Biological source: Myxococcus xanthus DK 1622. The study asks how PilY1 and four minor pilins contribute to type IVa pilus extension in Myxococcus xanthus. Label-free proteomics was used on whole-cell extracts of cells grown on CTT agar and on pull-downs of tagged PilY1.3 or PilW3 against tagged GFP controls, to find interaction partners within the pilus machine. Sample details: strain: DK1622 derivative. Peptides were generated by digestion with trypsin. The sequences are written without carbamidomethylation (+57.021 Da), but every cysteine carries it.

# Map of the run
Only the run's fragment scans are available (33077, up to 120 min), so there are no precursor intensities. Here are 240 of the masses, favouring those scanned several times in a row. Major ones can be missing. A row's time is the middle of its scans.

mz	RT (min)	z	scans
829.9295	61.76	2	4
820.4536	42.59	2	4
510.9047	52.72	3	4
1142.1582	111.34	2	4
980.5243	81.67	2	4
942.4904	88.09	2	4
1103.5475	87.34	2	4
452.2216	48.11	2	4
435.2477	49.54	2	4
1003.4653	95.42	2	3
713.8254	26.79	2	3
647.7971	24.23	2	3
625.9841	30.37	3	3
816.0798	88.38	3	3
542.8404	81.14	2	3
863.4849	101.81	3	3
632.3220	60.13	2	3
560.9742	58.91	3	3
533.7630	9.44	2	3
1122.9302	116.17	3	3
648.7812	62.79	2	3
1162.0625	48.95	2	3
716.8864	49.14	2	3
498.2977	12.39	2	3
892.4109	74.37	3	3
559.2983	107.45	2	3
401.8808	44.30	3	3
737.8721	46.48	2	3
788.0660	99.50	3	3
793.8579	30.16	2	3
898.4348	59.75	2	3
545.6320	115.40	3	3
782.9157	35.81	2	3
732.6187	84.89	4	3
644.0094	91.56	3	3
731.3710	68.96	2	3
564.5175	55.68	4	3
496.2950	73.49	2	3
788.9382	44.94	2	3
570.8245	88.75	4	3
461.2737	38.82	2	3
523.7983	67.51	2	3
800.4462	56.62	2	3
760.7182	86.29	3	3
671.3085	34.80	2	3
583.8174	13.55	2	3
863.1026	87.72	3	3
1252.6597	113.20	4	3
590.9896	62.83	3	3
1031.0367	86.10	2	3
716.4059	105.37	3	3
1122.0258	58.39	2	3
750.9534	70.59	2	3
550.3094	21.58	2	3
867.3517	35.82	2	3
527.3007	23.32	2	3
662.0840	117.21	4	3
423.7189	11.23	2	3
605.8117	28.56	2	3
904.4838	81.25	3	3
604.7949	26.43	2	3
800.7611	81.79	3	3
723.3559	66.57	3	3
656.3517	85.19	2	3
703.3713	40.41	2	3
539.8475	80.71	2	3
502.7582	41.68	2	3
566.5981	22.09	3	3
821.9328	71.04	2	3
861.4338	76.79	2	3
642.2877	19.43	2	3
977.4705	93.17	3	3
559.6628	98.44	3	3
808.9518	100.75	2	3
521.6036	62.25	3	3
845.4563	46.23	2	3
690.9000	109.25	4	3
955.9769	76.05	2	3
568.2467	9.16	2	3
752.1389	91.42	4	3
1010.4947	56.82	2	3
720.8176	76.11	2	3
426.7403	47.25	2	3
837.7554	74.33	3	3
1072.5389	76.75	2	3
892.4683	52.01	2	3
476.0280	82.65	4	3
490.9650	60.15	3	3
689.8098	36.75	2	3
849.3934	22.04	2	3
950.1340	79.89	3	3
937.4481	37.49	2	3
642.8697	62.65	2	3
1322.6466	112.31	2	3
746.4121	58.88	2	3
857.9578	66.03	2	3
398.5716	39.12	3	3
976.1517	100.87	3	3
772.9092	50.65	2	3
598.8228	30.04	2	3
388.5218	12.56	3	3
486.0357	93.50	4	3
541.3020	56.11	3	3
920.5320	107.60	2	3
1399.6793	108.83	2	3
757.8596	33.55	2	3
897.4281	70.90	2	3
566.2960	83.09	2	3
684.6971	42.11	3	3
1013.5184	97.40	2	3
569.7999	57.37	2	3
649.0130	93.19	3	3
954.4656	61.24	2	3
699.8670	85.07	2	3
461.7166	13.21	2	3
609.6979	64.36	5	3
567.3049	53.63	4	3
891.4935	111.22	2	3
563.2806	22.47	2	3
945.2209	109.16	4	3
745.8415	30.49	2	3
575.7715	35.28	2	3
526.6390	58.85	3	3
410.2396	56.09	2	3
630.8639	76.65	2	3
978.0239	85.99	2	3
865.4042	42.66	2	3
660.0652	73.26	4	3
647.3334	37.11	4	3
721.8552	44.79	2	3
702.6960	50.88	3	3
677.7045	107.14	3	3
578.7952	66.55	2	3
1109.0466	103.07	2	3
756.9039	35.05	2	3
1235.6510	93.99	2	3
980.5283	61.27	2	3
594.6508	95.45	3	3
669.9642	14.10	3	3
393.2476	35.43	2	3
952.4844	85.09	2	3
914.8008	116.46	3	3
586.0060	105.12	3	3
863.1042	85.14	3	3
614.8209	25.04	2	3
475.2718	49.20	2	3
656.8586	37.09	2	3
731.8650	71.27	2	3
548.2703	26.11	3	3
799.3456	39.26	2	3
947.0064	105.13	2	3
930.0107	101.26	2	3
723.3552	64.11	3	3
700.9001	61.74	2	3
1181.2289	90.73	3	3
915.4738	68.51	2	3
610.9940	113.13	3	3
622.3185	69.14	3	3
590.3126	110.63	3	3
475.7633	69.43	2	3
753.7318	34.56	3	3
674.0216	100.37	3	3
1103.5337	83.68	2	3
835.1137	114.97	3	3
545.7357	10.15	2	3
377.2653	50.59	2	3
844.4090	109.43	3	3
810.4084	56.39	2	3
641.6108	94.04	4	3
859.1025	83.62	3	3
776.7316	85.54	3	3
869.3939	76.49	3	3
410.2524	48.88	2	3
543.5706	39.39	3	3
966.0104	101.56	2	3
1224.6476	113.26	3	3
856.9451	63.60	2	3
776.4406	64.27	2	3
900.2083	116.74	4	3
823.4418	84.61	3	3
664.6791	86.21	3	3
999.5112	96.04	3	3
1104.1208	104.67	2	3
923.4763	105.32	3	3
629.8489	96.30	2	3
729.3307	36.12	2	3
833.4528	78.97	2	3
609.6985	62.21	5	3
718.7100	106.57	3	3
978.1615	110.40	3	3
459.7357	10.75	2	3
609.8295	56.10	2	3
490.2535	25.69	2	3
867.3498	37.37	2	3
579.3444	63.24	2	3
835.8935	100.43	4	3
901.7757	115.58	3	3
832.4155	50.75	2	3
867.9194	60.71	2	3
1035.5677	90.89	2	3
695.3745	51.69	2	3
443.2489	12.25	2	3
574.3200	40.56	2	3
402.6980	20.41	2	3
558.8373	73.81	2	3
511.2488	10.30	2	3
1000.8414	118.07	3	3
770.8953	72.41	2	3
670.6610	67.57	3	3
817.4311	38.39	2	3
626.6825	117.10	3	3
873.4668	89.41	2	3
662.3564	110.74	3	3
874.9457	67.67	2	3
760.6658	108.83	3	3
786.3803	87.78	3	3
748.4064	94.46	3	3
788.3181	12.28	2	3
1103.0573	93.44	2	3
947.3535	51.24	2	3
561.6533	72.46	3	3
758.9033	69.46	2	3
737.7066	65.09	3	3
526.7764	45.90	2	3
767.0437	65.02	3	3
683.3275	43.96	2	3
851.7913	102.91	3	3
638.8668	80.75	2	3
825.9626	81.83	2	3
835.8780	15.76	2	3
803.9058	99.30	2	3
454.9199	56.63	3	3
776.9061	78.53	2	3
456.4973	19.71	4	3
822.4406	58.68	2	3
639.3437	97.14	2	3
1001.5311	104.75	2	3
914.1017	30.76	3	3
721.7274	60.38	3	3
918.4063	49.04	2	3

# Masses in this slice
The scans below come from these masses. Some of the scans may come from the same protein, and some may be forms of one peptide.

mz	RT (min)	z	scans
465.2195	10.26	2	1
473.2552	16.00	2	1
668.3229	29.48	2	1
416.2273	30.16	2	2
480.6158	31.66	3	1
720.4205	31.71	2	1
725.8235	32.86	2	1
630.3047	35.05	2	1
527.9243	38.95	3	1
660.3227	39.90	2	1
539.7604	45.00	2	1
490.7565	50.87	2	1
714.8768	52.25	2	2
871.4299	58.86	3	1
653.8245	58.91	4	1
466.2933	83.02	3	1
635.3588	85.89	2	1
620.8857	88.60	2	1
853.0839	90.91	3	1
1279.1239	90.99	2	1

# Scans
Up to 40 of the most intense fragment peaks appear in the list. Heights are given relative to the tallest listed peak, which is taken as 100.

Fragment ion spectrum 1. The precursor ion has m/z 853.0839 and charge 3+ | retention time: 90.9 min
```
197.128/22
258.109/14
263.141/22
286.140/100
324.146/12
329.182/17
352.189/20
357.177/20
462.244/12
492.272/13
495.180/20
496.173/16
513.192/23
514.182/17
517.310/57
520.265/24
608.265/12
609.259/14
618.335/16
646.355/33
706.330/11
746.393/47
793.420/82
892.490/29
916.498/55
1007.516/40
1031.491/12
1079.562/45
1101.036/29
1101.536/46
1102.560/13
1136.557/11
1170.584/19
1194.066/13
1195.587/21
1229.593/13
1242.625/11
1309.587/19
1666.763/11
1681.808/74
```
Peptide: VADAPVWHPDVEAYDVFEGATLR (confidence 0.99)
Fragment matches: [(517.310, "y5"), (646.355, "y6"), (793.420, "y7"), (892.490, "y8"), (1007.516, "y9"), (1170.584, "y10"), (1681.808, "y15"), (1101.036, "y19(2+)"), (1136.557, "y20(2+)"), (1194.066, "y21(2+)"), (1229.593, "y22(2+)"), (286.140, "b3"), (357.177, "b4"), (329.182, "a4"), (197.128, "int. PV"), (258.109, "int. ADA"), (324.146, "int. WH"), (520.265, "int. PVWH"), (1101.536, "y19(2+) iso1")]

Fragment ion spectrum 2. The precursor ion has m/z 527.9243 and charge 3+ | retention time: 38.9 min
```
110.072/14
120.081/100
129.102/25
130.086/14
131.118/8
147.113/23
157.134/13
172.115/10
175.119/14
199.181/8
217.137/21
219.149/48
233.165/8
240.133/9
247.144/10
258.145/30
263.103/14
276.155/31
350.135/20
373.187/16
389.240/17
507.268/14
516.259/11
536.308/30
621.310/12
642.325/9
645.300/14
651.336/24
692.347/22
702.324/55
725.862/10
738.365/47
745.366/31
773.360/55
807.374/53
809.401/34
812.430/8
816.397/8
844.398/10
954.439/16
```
Peptide: MIRDEGAASDFIEK (confidence 0.99)
Fragment matches: [(147.113, "y1"), (276.155, "y2"), (389.240, "y3"), (536.308, "y4"), (651.336, "y5"), (738.365, "y6"), (809.401, "y7"), (725.862, "y13(2+)"), (516.259, "b4"), (645.300, "b5"), (702.324, "b6"), (773.360, "b7"), (844.398, "b8"), (129.102, "y1-H2O"), (130.086, "y1-NH3"), (258.145, "y2-H2O"), (217.137, "a2"), (745.366, "a7"), (816.397, "a8"), (263.103, "int. DF"), (350.135, "int. SDF"), (120.081, "immonium F")]
Another precursor seems to contribute: VFDANFGQR, 2+, precursor 527.26. Ions: y1 175.119, b2 247.144, y4 507.268, y5 621.310, y6 692.347, y7 807.374, y8 954.439

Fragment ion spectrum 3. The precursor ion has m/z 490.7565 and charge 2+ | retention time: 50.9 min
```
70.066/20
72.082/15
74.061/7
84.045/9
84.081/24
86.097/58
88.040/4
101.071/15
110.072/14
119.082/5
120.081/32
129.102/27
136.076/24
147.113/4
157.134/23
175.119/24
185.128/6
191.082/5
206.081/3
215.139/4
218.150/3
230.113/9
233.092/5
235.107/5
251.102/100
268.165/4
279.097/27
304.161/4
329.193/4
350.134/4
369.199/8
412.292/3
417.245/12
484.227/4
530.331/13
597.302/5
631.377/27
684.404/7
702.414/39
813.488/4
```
Peptide: DYATLLER (confidence 0.99)
Fragment matches: [(175.119, "y1"), (304.161, "y2"), (417.245, "y3"), (530.331, "y4"), (631.377, "y5"), (702.414, "y6"), (279.097, "b2"), (350.134, "b3"), (684.404, "y6-H2O"), (88.040, "a1"), (251.102, "a2"), (215.139, "int. TL"), (235.107, "int. YA"), (74.061, "immonium T"), (84.045, "immonium E-H2O"), (86.097, "immonium L/I"), (136.076, "immonium Y")]

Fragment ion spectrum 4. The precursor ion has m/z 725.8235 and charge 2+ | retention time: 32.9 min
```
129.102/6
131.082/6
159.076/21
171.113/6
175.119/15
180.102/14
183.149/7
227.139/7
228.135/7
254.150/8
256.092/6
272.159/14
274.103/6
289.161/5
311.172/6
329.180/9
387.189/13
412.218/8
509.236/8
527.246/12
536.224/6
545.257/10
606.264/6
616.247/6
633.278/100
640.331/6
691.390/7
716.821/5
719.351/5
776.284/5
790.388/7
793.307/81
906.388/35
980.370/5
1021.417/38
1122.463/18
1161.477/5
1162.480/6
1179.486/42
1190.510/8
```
Peptide: TGLGTDICPSCNR (confidence 0.99)
Fragment matches: [(175.119, "y1"), (289.161, "y2"), (536.224, "y4"), (633.278, "y5"), (793.307, "y6"), (906.388, "y7"), (1021.417, "y8"), (1122.463, "y9"), (1179.486, "y10"), (159.076, "b2"), (272.159, "b3"), (329.180, "b4"), (545.257, "b6"), (1162.480, "b11"), (616.247, "y5-NH3"), (776.284, "y6-NH3"), (1161.477, "y10-H2O"), (254.150, "b3-H2O"), (311.172, "b4-H2O"), (412.218, "b5-H2O"), (527.246, "b6-H2O"), (640.331, "b7-H2O"), (131.082, "a2"), (716.821, "prec-H2O(2+)"), (171.113, "int. GL"), (228.135, "int. GLG"), (256.092, "int. GTD-H2O"), (274.103, "int. GTD"), (387.189, "int. LGTD")]

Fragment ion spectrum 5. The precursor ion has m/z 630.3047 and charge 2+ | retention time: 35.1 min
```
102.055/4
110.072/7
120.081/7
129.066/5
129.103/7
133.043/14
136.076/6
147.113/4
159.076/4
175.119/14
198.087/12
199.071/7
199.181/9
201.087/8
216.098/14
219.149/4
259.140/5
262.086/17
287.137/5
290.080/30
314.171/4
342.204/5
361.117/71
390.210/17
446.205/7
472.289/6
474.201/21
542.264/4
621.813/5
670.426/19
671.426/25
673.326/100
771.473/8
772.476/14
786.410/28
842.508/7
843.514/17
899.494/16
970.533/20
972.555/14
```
Peptide: CEALLPADSAGR (confidence 0.99)
Fragment matches: [(175.119, "y1"), (390.210, "y4"), (673.326, "y7"), (786.410, "y8"), (899.494, "y9"), (970.533, "y10"), (290.080, "b2"), (361.117, "b3"), (474.201, "b4"), (133.043, "a1"), (262.086, "a2"), (446.205, "a4"), (129.066, "int. AG"), (201.087, "int. EA"), (314.171, "int. EAL"), (102.055, "immonium E")]
Another precursor seems to contribute: ASGAEATPSVIVR, 2+, precursor 629.34. Ions: b2 159.076, b3 216.098, b4 287.137, y6 670.426, y7 771.473, y8 842.508

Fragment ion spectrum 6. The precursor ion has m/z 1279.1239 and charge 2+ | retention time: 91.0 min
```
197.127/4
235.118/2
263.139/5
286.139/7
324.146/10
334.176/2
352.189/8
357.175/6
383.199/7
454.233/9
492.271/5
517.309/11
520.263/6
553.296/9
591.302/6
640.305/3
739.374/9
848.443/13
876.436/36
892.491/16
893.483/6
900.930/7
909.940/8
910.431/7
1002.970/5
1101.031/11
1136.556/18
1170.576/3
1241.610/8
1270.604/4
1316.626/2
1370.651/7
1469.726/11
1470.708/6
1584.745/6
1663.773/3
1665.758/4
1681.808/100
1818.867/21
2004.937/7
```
Same neutral mass as scan 1, at another charge and at about the same time. The peaks in common include that scan's b3, b4, y5, y8, y10, y15, y19(2+) and y20(2+).
Peptide: VADAPVWHPDVEAYDVFEGATLR (confidence 0.99)
Fragment matches: [(517.309, "y5"), (892.491, "y8"), (1170.576, "y10"), (1241.610, "y11"), (1370.651, "y12"), (1469.726, "y13"), (1584.745, "y14"), (1681.808, "y15"), (1818.867, "y16"), (909.940, "y16(2+)"), (2004.937, "y17"), (1002.970, "y17(2+)"), (1101.031, "y19(2+)"), (1136.556, "y20(2+)"), (286.139, "b3"), (357.175, "b4"), (454.233, "b5"), (553.296, "b6"), (739.374, "b7"), (876.436, "b8"), (1316.626, "b12"), (1665.758, "b15"), (1663.773, "y15-H2O"), (900.930, "y16-H2O(2+)"), (848.443, "a8"), (1270.604, "prec-NH3(2+)"), (197.127, "int. PV"), (235.118, "int. HP"), (324.146, "int. WH"), (520.263, "int. PVWH")]

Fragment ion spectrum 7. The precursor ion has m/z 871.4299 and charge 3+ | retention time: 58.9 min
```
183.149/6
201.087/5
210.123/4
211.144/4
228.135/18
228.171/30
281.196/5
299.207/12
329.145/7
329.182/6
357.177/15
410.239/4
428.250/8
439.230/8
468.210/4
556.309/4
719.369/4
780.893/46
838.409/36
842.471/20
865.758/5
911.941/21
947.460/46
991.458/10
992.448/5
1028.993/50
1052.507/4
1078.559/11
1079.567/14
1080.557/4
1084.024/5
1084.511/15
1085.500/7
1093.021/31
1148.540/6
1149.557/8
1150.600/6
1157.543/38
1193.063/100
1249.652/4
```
Peptide: VKAEQYAFDSQVVRPYYEYTR (confidence 0.99)
Fragment matches: [(439.230, "y3"), (991.458, "y7"), (780.893, "y12(2+)"), (838.409, "y13(2+)"), (911.941, "y14(2+)"), (947.460, "y15(2+)"), (1028.993, "y16(2+)"), (1093.021, "y17(2+)"), (1157.543, "y18(2+)"), (1193.063, "y19(2+)"), (228.171, "b2"), (299.207, "b3"), (428.250, "b4"), (556.309, "b5"), (719.369, "b6"), (1052.507, "b9"), (1084.024, "y17-H2O(2+)"), (1084.511, "y17-NH3(2+)"), (1148.540, "y18-H2O(2+)"), (211.144, "b2-NH3"), (281.196, "b3-H2O"), (410.239, "b4-H2O"), (865.758, "prec-NH3(3+)"), (201.087, "int. AE"), (228.135, "int. QV"), (329.145, "int. AEQ"), (329.182, "int. KAE")]

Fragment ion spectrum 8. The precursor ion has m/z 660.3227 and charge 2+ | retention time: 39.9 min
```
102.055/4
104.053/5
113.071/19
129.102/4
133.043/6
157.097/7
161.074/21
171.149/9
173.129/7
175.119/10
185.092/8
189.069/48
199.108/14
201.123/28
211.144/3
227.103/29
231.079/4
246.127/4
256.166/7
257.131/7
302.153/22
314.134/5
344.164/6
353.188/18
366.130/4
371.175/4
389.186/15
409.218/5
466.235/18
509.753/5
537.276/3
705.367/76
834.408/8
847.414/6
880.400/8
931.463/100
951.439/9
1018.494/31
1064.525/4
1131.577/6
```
Peptide: GMLSPEPAQAYR (confidence 0.99)
Fragment matches: [(175.119, "y1"), (409.218, "y3"), (537.276, "y4"), (705.367, "y6"), (353.188, "y6(2+)"), (834.408, "y7"), (931.463, "y8"), (466.235, "y8(2+)"), (1018.494, "y9"), (509.753, "y9(2+)"), (1131.577, "y10"), (189.069, "b2"), (302.153, "b3"), (389.186, "b4"), (371.175, "b4-H2O"), (161.074, "a2"), (157.097, "int. SP-CO"), (173.129, "int. LS-CO"), (185.092, "int. SP"), (199.108, "int. PE-CO"), (201.123, "int. LS"), (227.103, "int. PE"), (314.134, "int. SPE"), (102.055, "immonium E"), (104.053, "immonium M")]

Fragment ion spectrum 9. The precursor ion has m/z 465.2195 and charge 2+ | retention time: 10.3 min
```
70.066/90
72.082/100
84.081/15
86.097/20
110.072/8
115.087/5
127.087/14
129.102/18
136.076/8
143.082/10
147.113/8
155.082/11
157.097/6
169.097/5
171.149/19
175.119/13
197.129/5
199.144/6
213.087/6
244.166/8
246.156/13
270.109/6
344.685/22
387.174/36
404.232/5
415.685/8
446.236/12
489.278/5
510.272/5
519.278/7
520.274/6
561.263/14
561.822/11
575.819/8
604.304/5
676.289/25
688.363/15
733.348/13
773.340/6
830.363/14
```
Peptide: VGPDDAEAR (confidence 0.99)
Fragment matches: [(175.119, "y1"), (246.156, "y2"), (446.236, "y4"), (561.263, "y5"), (676.289, "y6"), (773.340, "y7"), (387.174, "y7(2+)"), (830.363, "y8"), (415.685, "y8(2+)"), (157.097, "b2"), (129.102, "a2"), (127.087, "int. GP-CO"), (155.082, "int. GP"), (213.087, "int. PD"), (270.109, "int. GPD"), (70.066, "immonium P"), (72.082, "immonium V")]

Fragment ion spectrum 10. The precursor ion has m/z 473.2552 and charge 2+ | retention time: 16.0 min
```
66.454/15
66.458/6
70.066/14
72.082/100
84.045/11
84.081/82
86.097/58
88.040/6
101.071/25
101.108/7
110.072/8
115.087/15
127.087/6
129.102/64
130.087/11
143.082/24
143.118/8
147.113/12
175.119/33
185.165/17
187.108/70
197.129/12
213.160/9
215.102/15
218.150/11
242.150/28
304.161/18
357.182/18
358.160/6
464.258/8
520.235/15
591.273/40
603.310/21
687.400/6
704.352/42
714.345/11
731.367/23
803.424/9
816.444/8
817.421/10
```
Peptide: AAVLASEER (confidence 0.99)
Fragment matches: [(175.119, "y1"), (304.161, "y2"), (520.235, "y4"), (591.273, "y5"), (704.352, "y6"), (803.424, "y7"), (143.082, "b2"), (242.150, "b3"), (115.087, "a2"), (185.165, "int. VL-CO"), (213.160, "int. VL"), (72.082, "immonium V"), (84.045, "immonium E-H2O"), (86.097, "immonium L/I")]

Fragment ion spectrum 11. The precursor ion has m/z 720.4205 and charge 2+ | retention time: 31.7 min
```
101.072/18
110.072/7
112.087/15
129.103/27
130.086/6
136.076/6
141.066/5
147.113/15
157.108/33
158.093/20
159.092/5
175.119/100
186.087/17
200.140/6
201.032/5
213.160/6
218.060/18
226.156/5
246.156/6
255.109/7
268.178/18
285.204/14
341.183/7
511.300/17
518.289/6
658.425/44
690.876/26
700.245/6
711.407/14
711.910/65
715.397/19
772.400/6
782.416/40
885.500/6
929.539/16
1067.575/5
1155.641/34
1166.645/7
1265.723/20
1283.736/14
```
Peptide: RKPEGVDAVTLVR (confidence 0.99)
Fragment matches: [(175.119, "y1"), (658.425, "y6"), (929.539, "y9"), (1155.641, "y11"), (1283.736, "y12"), (285.204, "b2"), (511.300, "b4"), (782.416, "b7"), (1166.645, "b11"), (1265.723, "b12"), (157.108, "y1-H2O"), (158.093, "y1-NH3"), (268.178, "b2-NH3"), (518.289, "b10-H2O(2+)"), (711.407, "prec-H2O(2+)"), (711.910, "prec-NH3(2+)"), (213.160, "int. LV"), (226.156, "int. KP"), (112.087, "immonium R-NH3")]

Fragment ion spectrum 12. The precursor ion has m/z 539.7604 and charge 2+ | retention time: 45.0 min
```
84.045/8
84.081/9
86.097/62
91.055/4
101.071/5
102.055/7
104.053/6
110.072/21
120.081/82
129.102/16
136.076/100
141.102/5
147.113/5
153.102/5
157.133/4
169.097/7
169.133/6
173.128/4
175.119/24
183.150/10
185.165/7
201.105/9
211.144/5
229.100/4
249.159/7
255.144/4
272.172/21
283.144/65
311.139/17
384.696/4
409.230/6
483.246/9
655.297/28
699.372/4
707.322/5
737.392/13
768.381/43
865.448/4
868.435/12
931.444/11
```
Peptide: FYLDMHPR (confidence 0.99)
Fragment matches: [(175.119, "y1"), (272.172, "y2"), (409.230, "y3"), (655.297, "y5"), (768.381, "y6"), (384.696, "y6(2+)"), (931.444, "y7"), (311.139, "b2"), (255.144, "y2-NH3"), (283.144, "a2"), (86.097, "immonium L/I"), (104.053, "immonium M"), (110.072, "immonium H"), (120.081, "immonium F"), (136.076, "immonium Y")]

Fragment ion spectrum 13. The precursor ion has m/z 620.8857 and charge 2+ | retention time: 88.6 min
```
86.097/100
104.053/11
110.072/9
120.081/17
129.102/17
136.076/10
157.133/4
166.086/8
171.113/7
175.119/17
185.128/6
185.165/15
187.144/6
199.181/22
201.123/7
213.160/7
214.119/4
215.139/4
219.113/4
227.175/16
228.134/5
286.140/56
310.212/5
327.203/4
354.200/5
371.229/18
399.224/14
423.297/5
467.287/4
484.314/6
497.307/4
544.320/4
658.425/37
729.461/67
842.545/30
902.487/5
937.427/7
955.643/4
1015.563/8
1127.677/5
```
Peptide: LGDLLAGTLLVR (confidence 0.99)
Fragment matches: [(175.119, "y1"), (658.425, "y6"), (729.461, "y7"), (842.545, "y8"), (1127.677, "y11"), (171.113, "b2"), (286.140, "b3"), (399.224, "b4"), (371.229, "a4"), (157.133, "int. LA-CO"), (185.128, "int. LA"), (185.165, "int. LV-CO"), (187.144, "int. TL-CO"), (199.181, "int. LL-CO"), (213.160, "int. LV"), (215.139, "int. TL"), (227.175, "int. LL"), (86.097, "immonium L/I")]

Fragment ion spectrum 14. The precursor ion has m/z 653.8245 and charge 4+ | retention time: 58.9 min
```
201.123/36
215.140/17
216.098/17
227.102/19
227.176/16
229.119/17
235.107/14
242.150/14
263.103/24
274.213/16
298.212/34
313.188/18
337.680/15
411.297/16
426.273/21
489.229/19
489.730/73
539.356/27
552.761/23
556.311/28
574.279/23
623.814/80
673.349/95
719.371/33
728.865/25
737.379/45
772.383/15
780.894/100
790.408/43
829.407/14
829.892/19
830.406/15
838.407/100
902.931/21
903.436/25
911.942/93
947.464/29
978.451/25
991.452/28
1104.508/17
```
The same neutral mass as scan 7, at another charge and at about the same time. The peaks in common include scan 7's b5, b6, y7, y12(2+), y13(2+), y14(2+) and y15(2+).
Peptide: VKAEQYAFDSQVVRPYYEYTR (confidence 0.99)
Fragment matches: [(991.452, "y7"), (574.279, "y8(2+)"), (623.814, "y9(2+)"), (673.349, "y10(2+)"), (737.379, "y11(2+)"), (780.894, "y12(2+)"), (838.407, "y13(2+)"), (911.942, "y14(2+)"), (947.464, "y15(2+)"), (556.311, "b5"), (719.371, "b6"), (790.408, "b7"), (728.865, "y11-NH3(2+)"), (772.383, "y12-NH3(2+)"), (829.407, "y13-H2O(2+)"), (829.892, "y13-NH3(2+)"), (902.931, "y14-H2O(2+)"), (903.436, "y14-NH3(2+)"), (216.098, "int. SQ"), (235.107, "int. YA"), (263.103, "int. FD")]

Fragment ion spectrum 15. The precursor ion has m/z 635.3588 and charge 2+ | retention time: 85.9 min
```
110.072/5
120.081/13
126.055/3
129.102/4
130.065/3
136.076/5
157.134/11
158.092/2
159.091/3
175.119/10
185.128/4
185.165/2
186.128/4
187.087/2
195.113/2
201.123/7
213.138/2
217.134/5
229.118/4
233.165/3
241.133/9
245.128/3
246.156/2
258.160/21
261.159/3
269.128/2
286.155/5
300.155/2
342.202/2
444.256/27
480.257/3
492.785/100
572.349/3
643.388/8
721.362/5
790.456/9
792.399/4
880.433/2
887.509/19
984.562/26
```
Peptide: WVPPFAQGLVR (confidence 0.99)
Fragment matches: [(175.119, "y1"), (572.349, "y5"), (643.388, "y6"), (790.456, "y7"), (887.509, "y8"), (444.256, "y8(2+)"), (984.562, "y9"), (492.785, "y9(2+)"), (286.155, "b2"), (480.257, "b4"), (158.092, "y1-NH3"), (258.160, "a2"), (195.113, "int. PP"), (217.134, "int. PF-CO"), (245.128, "int. PF"), (120.081, "immonium F"), (159.091, "immonium W")]

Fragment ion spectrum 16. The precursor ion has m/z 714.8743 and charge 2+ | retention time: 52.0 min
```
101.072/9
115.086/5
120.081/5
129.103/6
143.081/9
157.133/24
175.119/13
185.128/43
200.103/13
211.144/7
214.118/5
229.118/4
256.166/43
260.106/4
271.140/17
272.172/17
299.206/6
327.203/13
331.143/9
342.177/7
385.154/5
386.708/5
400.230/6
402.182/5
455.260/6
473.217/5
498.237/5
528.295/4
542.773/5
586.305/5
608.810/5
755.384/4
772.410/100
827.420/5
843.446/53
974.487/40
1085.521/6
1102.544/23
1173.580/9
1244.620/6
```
Peptide: ALAAQMAPFQQPR (confidence 0.99)
Fragment matches: [(175.119, "y1"), (272.172, "y2"), (400.230, "y3"), (772.410, "y6"), (386.708, "y6(2+)"), (843.446, "y7"), (974.487, "y8"), (1102.544, "y9"), (1173.580, "y10"), (1244.620, "y11"), (185.128, "b2"), (256.166, "b3"), (327.203, "b4"), (455.260, "b5"), (586.305, "b6"), (755.384, "y6-NH3"), (1085.521, "y9-NH3"), (157.133, "a2"), (299.206, "a4"), (115.086, "int. AA-CO"), (143.081, "int. AA"), (200.103, "int. AQ"), (260.106, "int. QM"), (271.140, "int. AAQ"), (331.143, "int. AQM"), (402.182, "int. AAQM"), (101.072, "immonium Q"), (120.081, "immonium F")]

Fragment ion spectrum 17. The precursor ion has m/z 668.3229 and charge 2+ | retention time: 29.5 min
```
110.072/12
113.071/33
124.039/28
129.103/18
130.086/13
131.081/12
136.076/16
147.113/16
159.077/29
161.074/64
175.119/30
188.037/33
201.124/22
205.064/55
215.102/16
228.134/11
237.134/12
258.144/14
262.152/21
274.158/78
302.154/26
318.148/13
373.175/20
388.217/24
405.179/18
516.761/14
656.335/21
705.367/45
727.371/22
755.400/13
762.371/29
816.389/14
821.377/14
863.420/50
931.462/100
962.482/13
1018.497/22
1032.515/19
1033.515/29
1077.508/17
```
Against scan 8, this peptide measures about 16.00 Da heavier. The peaks in common include scan 8's y1, y6, y8 and y9. Moved by the same mass: scan 8's b2 to 205.064, b3 to 318.148, b4 to 405.179.
Peptide: GM(+15.99)LSPEPAQAYR (confidence 0.90)
Fragment matches: [(175.119, "y1"), (705.367, "y6"), (931.462, "y8"), (1018.497, "y9"), (205.064, "b2"), (318.148, "b3"), (405.179, "b4"), (863.420, "b9-CH4SO"), (136.076, "immonium Y")]

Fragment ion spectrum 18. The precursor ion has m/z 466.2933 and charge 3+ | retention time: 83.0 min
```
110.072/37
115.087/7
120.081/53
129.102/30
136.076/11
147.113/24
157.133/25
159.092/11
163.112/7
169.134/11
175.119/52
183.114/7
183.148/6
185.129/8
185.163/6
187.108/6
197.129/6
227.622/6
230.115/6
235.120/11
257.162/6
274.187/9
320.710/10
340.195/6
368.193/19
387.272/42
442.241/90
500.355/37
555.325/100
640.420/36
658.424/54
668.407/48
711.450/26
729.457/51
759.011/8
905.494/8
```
Compared with scan 13, this peptide measures about 156.10 Da heavier. Shared peaks include scan 13's y1, y6 and y7. Moved by the same mass: scan 13's b3 to 442.241 (b4 here), b4 to 555.325 (b5 here).
Peptide: RLGDLLAGTLLVR (confidence 0.99)
Fragment matches: [(175.119, "y1"), (274.187, "y2"), (387.272, "y3"), (500.355, "y4"), (658.424, "y6"), (729.457, "y7"), (442.241, "b4"), (555.325, "b5"), (668.407, "b6"), (257.162, "y2-NH3"), (640.420, "y6-H2O"), (320.710, "y6-H2O(2+)"), (711.450, "y7-H2O"), (157.133, "int. LA-CO"), (185.129, "int. LA"), (230.115, "int. AGT")]

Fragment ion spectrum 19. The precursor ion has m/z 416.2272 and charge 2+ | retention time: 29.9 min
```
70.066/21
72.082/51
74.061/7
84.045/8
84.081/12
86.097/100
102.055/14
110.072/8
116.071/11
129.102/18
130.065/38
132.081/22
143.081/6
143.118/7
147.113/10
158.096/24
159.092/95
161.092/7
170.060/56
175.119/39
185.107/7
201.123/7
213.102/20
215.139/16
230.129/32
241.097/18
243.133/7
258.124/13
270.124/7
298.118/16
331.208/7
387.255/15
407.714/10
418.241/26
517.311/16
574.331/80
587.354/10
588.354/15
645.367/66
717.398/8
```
Peptide: WAGVSGVR (confidence 0.99)
Fragment matches: [(175.119, "y1"), (331.208, "y3"), (418.241, "y4"), (517.311, "y5"), (574.331, "y6"), (645.367, "y7"), (258.124, "b2"), (230.129, "a2"), (407.714, "prec-NH3(2+)"), (72.082, "immonium V"), (159.092, "immonium W")]

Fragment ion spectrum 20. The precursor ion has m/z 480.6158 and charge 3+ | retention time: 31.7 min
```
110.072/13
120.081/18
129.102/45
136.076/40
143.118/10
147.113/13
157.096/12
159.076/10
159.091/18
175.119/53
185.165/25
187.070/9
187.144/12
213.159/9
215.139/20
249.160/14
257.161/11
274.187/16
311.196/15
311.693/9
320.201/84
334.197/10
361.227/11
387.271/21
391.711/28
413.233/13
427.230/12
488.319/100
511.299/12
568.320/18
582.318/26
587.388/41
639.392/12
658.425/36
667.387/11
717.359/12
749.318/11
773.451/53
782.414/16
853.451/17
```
Same neutral mass as scan 11, in a different charge state and at about the same time. Recurring here: that scan's b4, b7, y1 and y6.
Peptide: RKPEGVDAVTLVR (confidence 0.99)
Fragment matches: [(175.119, "y1"), (274.187, "y2"), (387.271, "y3"), (488.319, "y4"), (587.388, "y5"), (658.425, "y6"), (773.451, "y7"), (511.299, "b4"), (568.320, "b5"), (667.387, "b6"), (334.197, "b6(2+)"), (782.414, "b7"), (391.711, "b7(2+)"), (853.451, "b8"), (427.230, "b8(2+)"), (257.161, "y2-NH3"), (639.392, "a6"), (129.102, "int. GV-CO"), (157.096, "int. GV"), (159.076, "int. EG-CO"), (185.165, "int. LV-CO"), (187.070, "int. EG"), (187.144, "int. TL-CO"), (213.159, "int. LV"), (215.139, "int. TL")]

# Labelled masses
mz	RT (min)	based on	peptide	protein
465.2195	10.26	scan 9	VGPDDAEAR	RDD family protein (Q1D7Q4)
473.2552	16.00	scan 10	AAVLASEER	RDD family protein (Q1D7Q4)
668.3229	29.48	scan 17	GM(+15.99)LSPEPAQAYR	Peptidase, M3 (Thimet oligopeptidase) family (Q1D050)
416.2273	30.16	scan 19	WAGVSGVR	Peptidase, M3 (Thimet oligopeptidase) family (Q1D050)
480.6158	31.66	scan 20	RKPEGVDAVTLVR	Peptidase, M3 (Thimet oligopeptidase) family (Q1D050)
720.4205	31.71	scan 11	RKPEGVDAVTLVR	Peptidase, M3 (Thimet oligopeptidase) family (Q1D050)
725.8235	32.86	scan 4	TGLGTDICPSCNR	Uncharacterized protein (Q1D0F8)
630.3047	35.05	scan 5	CEALLPADSAGR	Glutathione S-transferase domain protein (Q1DG51)
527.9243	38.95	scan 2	MIRDEGAASDFIEK	Peptidase, M3 (Thimet oligopeptidase) family (Q1D050)
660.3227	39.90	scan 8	GMLSPEPAQAYR	Peptidase, M3 (Thimet oligopeptidase) family (Q1D050)
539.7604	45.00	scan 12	FYLDMHPR	Peptidase, M3 (Thimet oligopeptidase) family (Q1D050)
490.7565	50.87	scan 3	DYATLLER	Peptidase, M3 (Thimet oligopeptidase) family (Q1D050)
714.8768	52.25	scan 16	ALAAQMAPFQQPR	Glutathione S-transferase domain protein (Q1DG51)
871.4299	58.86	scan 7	VKAEQYAFDSQVVRPYYEYTR	Peptidase, M3 (Thimet oligopeptidase) family (Q1D050)
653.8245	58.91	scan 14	VKAEQYAFDSQVVRPYYEYTR	Peptidase, M3 (Thimet oligopeptidase) family (Q1D050)
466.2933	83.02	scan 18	RLGDLLAGTLLVR	RDD family protein (Q1D7Q4)
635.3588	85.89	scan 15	WVPPFAQGLVR	Glutathione S-transferase domain protein (Q1DG51)
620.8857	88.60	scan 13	LGDLLAGTLLVR	RDD family protein (Q1D7Q4)
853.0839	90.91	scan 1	VADAPVWHPDVEAYDVFEGATLR	Peptidase, M3 (Thimet oligopeptidase) family (Q1D050)
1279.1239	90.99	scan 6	VADAPVWHPDVEAYDVFEGATLR	Peptidase, M3 (Thimet oligopeptidase) family (Q1D050)

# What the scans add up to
- Scans 1, 2, 3, 6, 7, 8, 11, 12, 14, 17, 19 and 20: 8 peptides of Peptidase, M3 (Thimet oligopeptidase) family (MXAN_5836, Q1D050). These scans cover residues 303-316, 328-335, 358-378, 398-420, 423-430, 496-503, 575-587 and 639-650 of its 687 residues.
- Scans 5, 15 and 16: 3 peptides of Glutathione S-transferase domain protein (MXAN_0089, Q1DG51). These scans cover residues 9-19, 82-93 and 201-213 of its 214 residues.
- Scans 9, 10, 13 and 18: 4 peptides of RDD family protein (MXAN_3116, Q1D7Q4). These scans cover residues 165-177 and 239-256 of its 269 residues.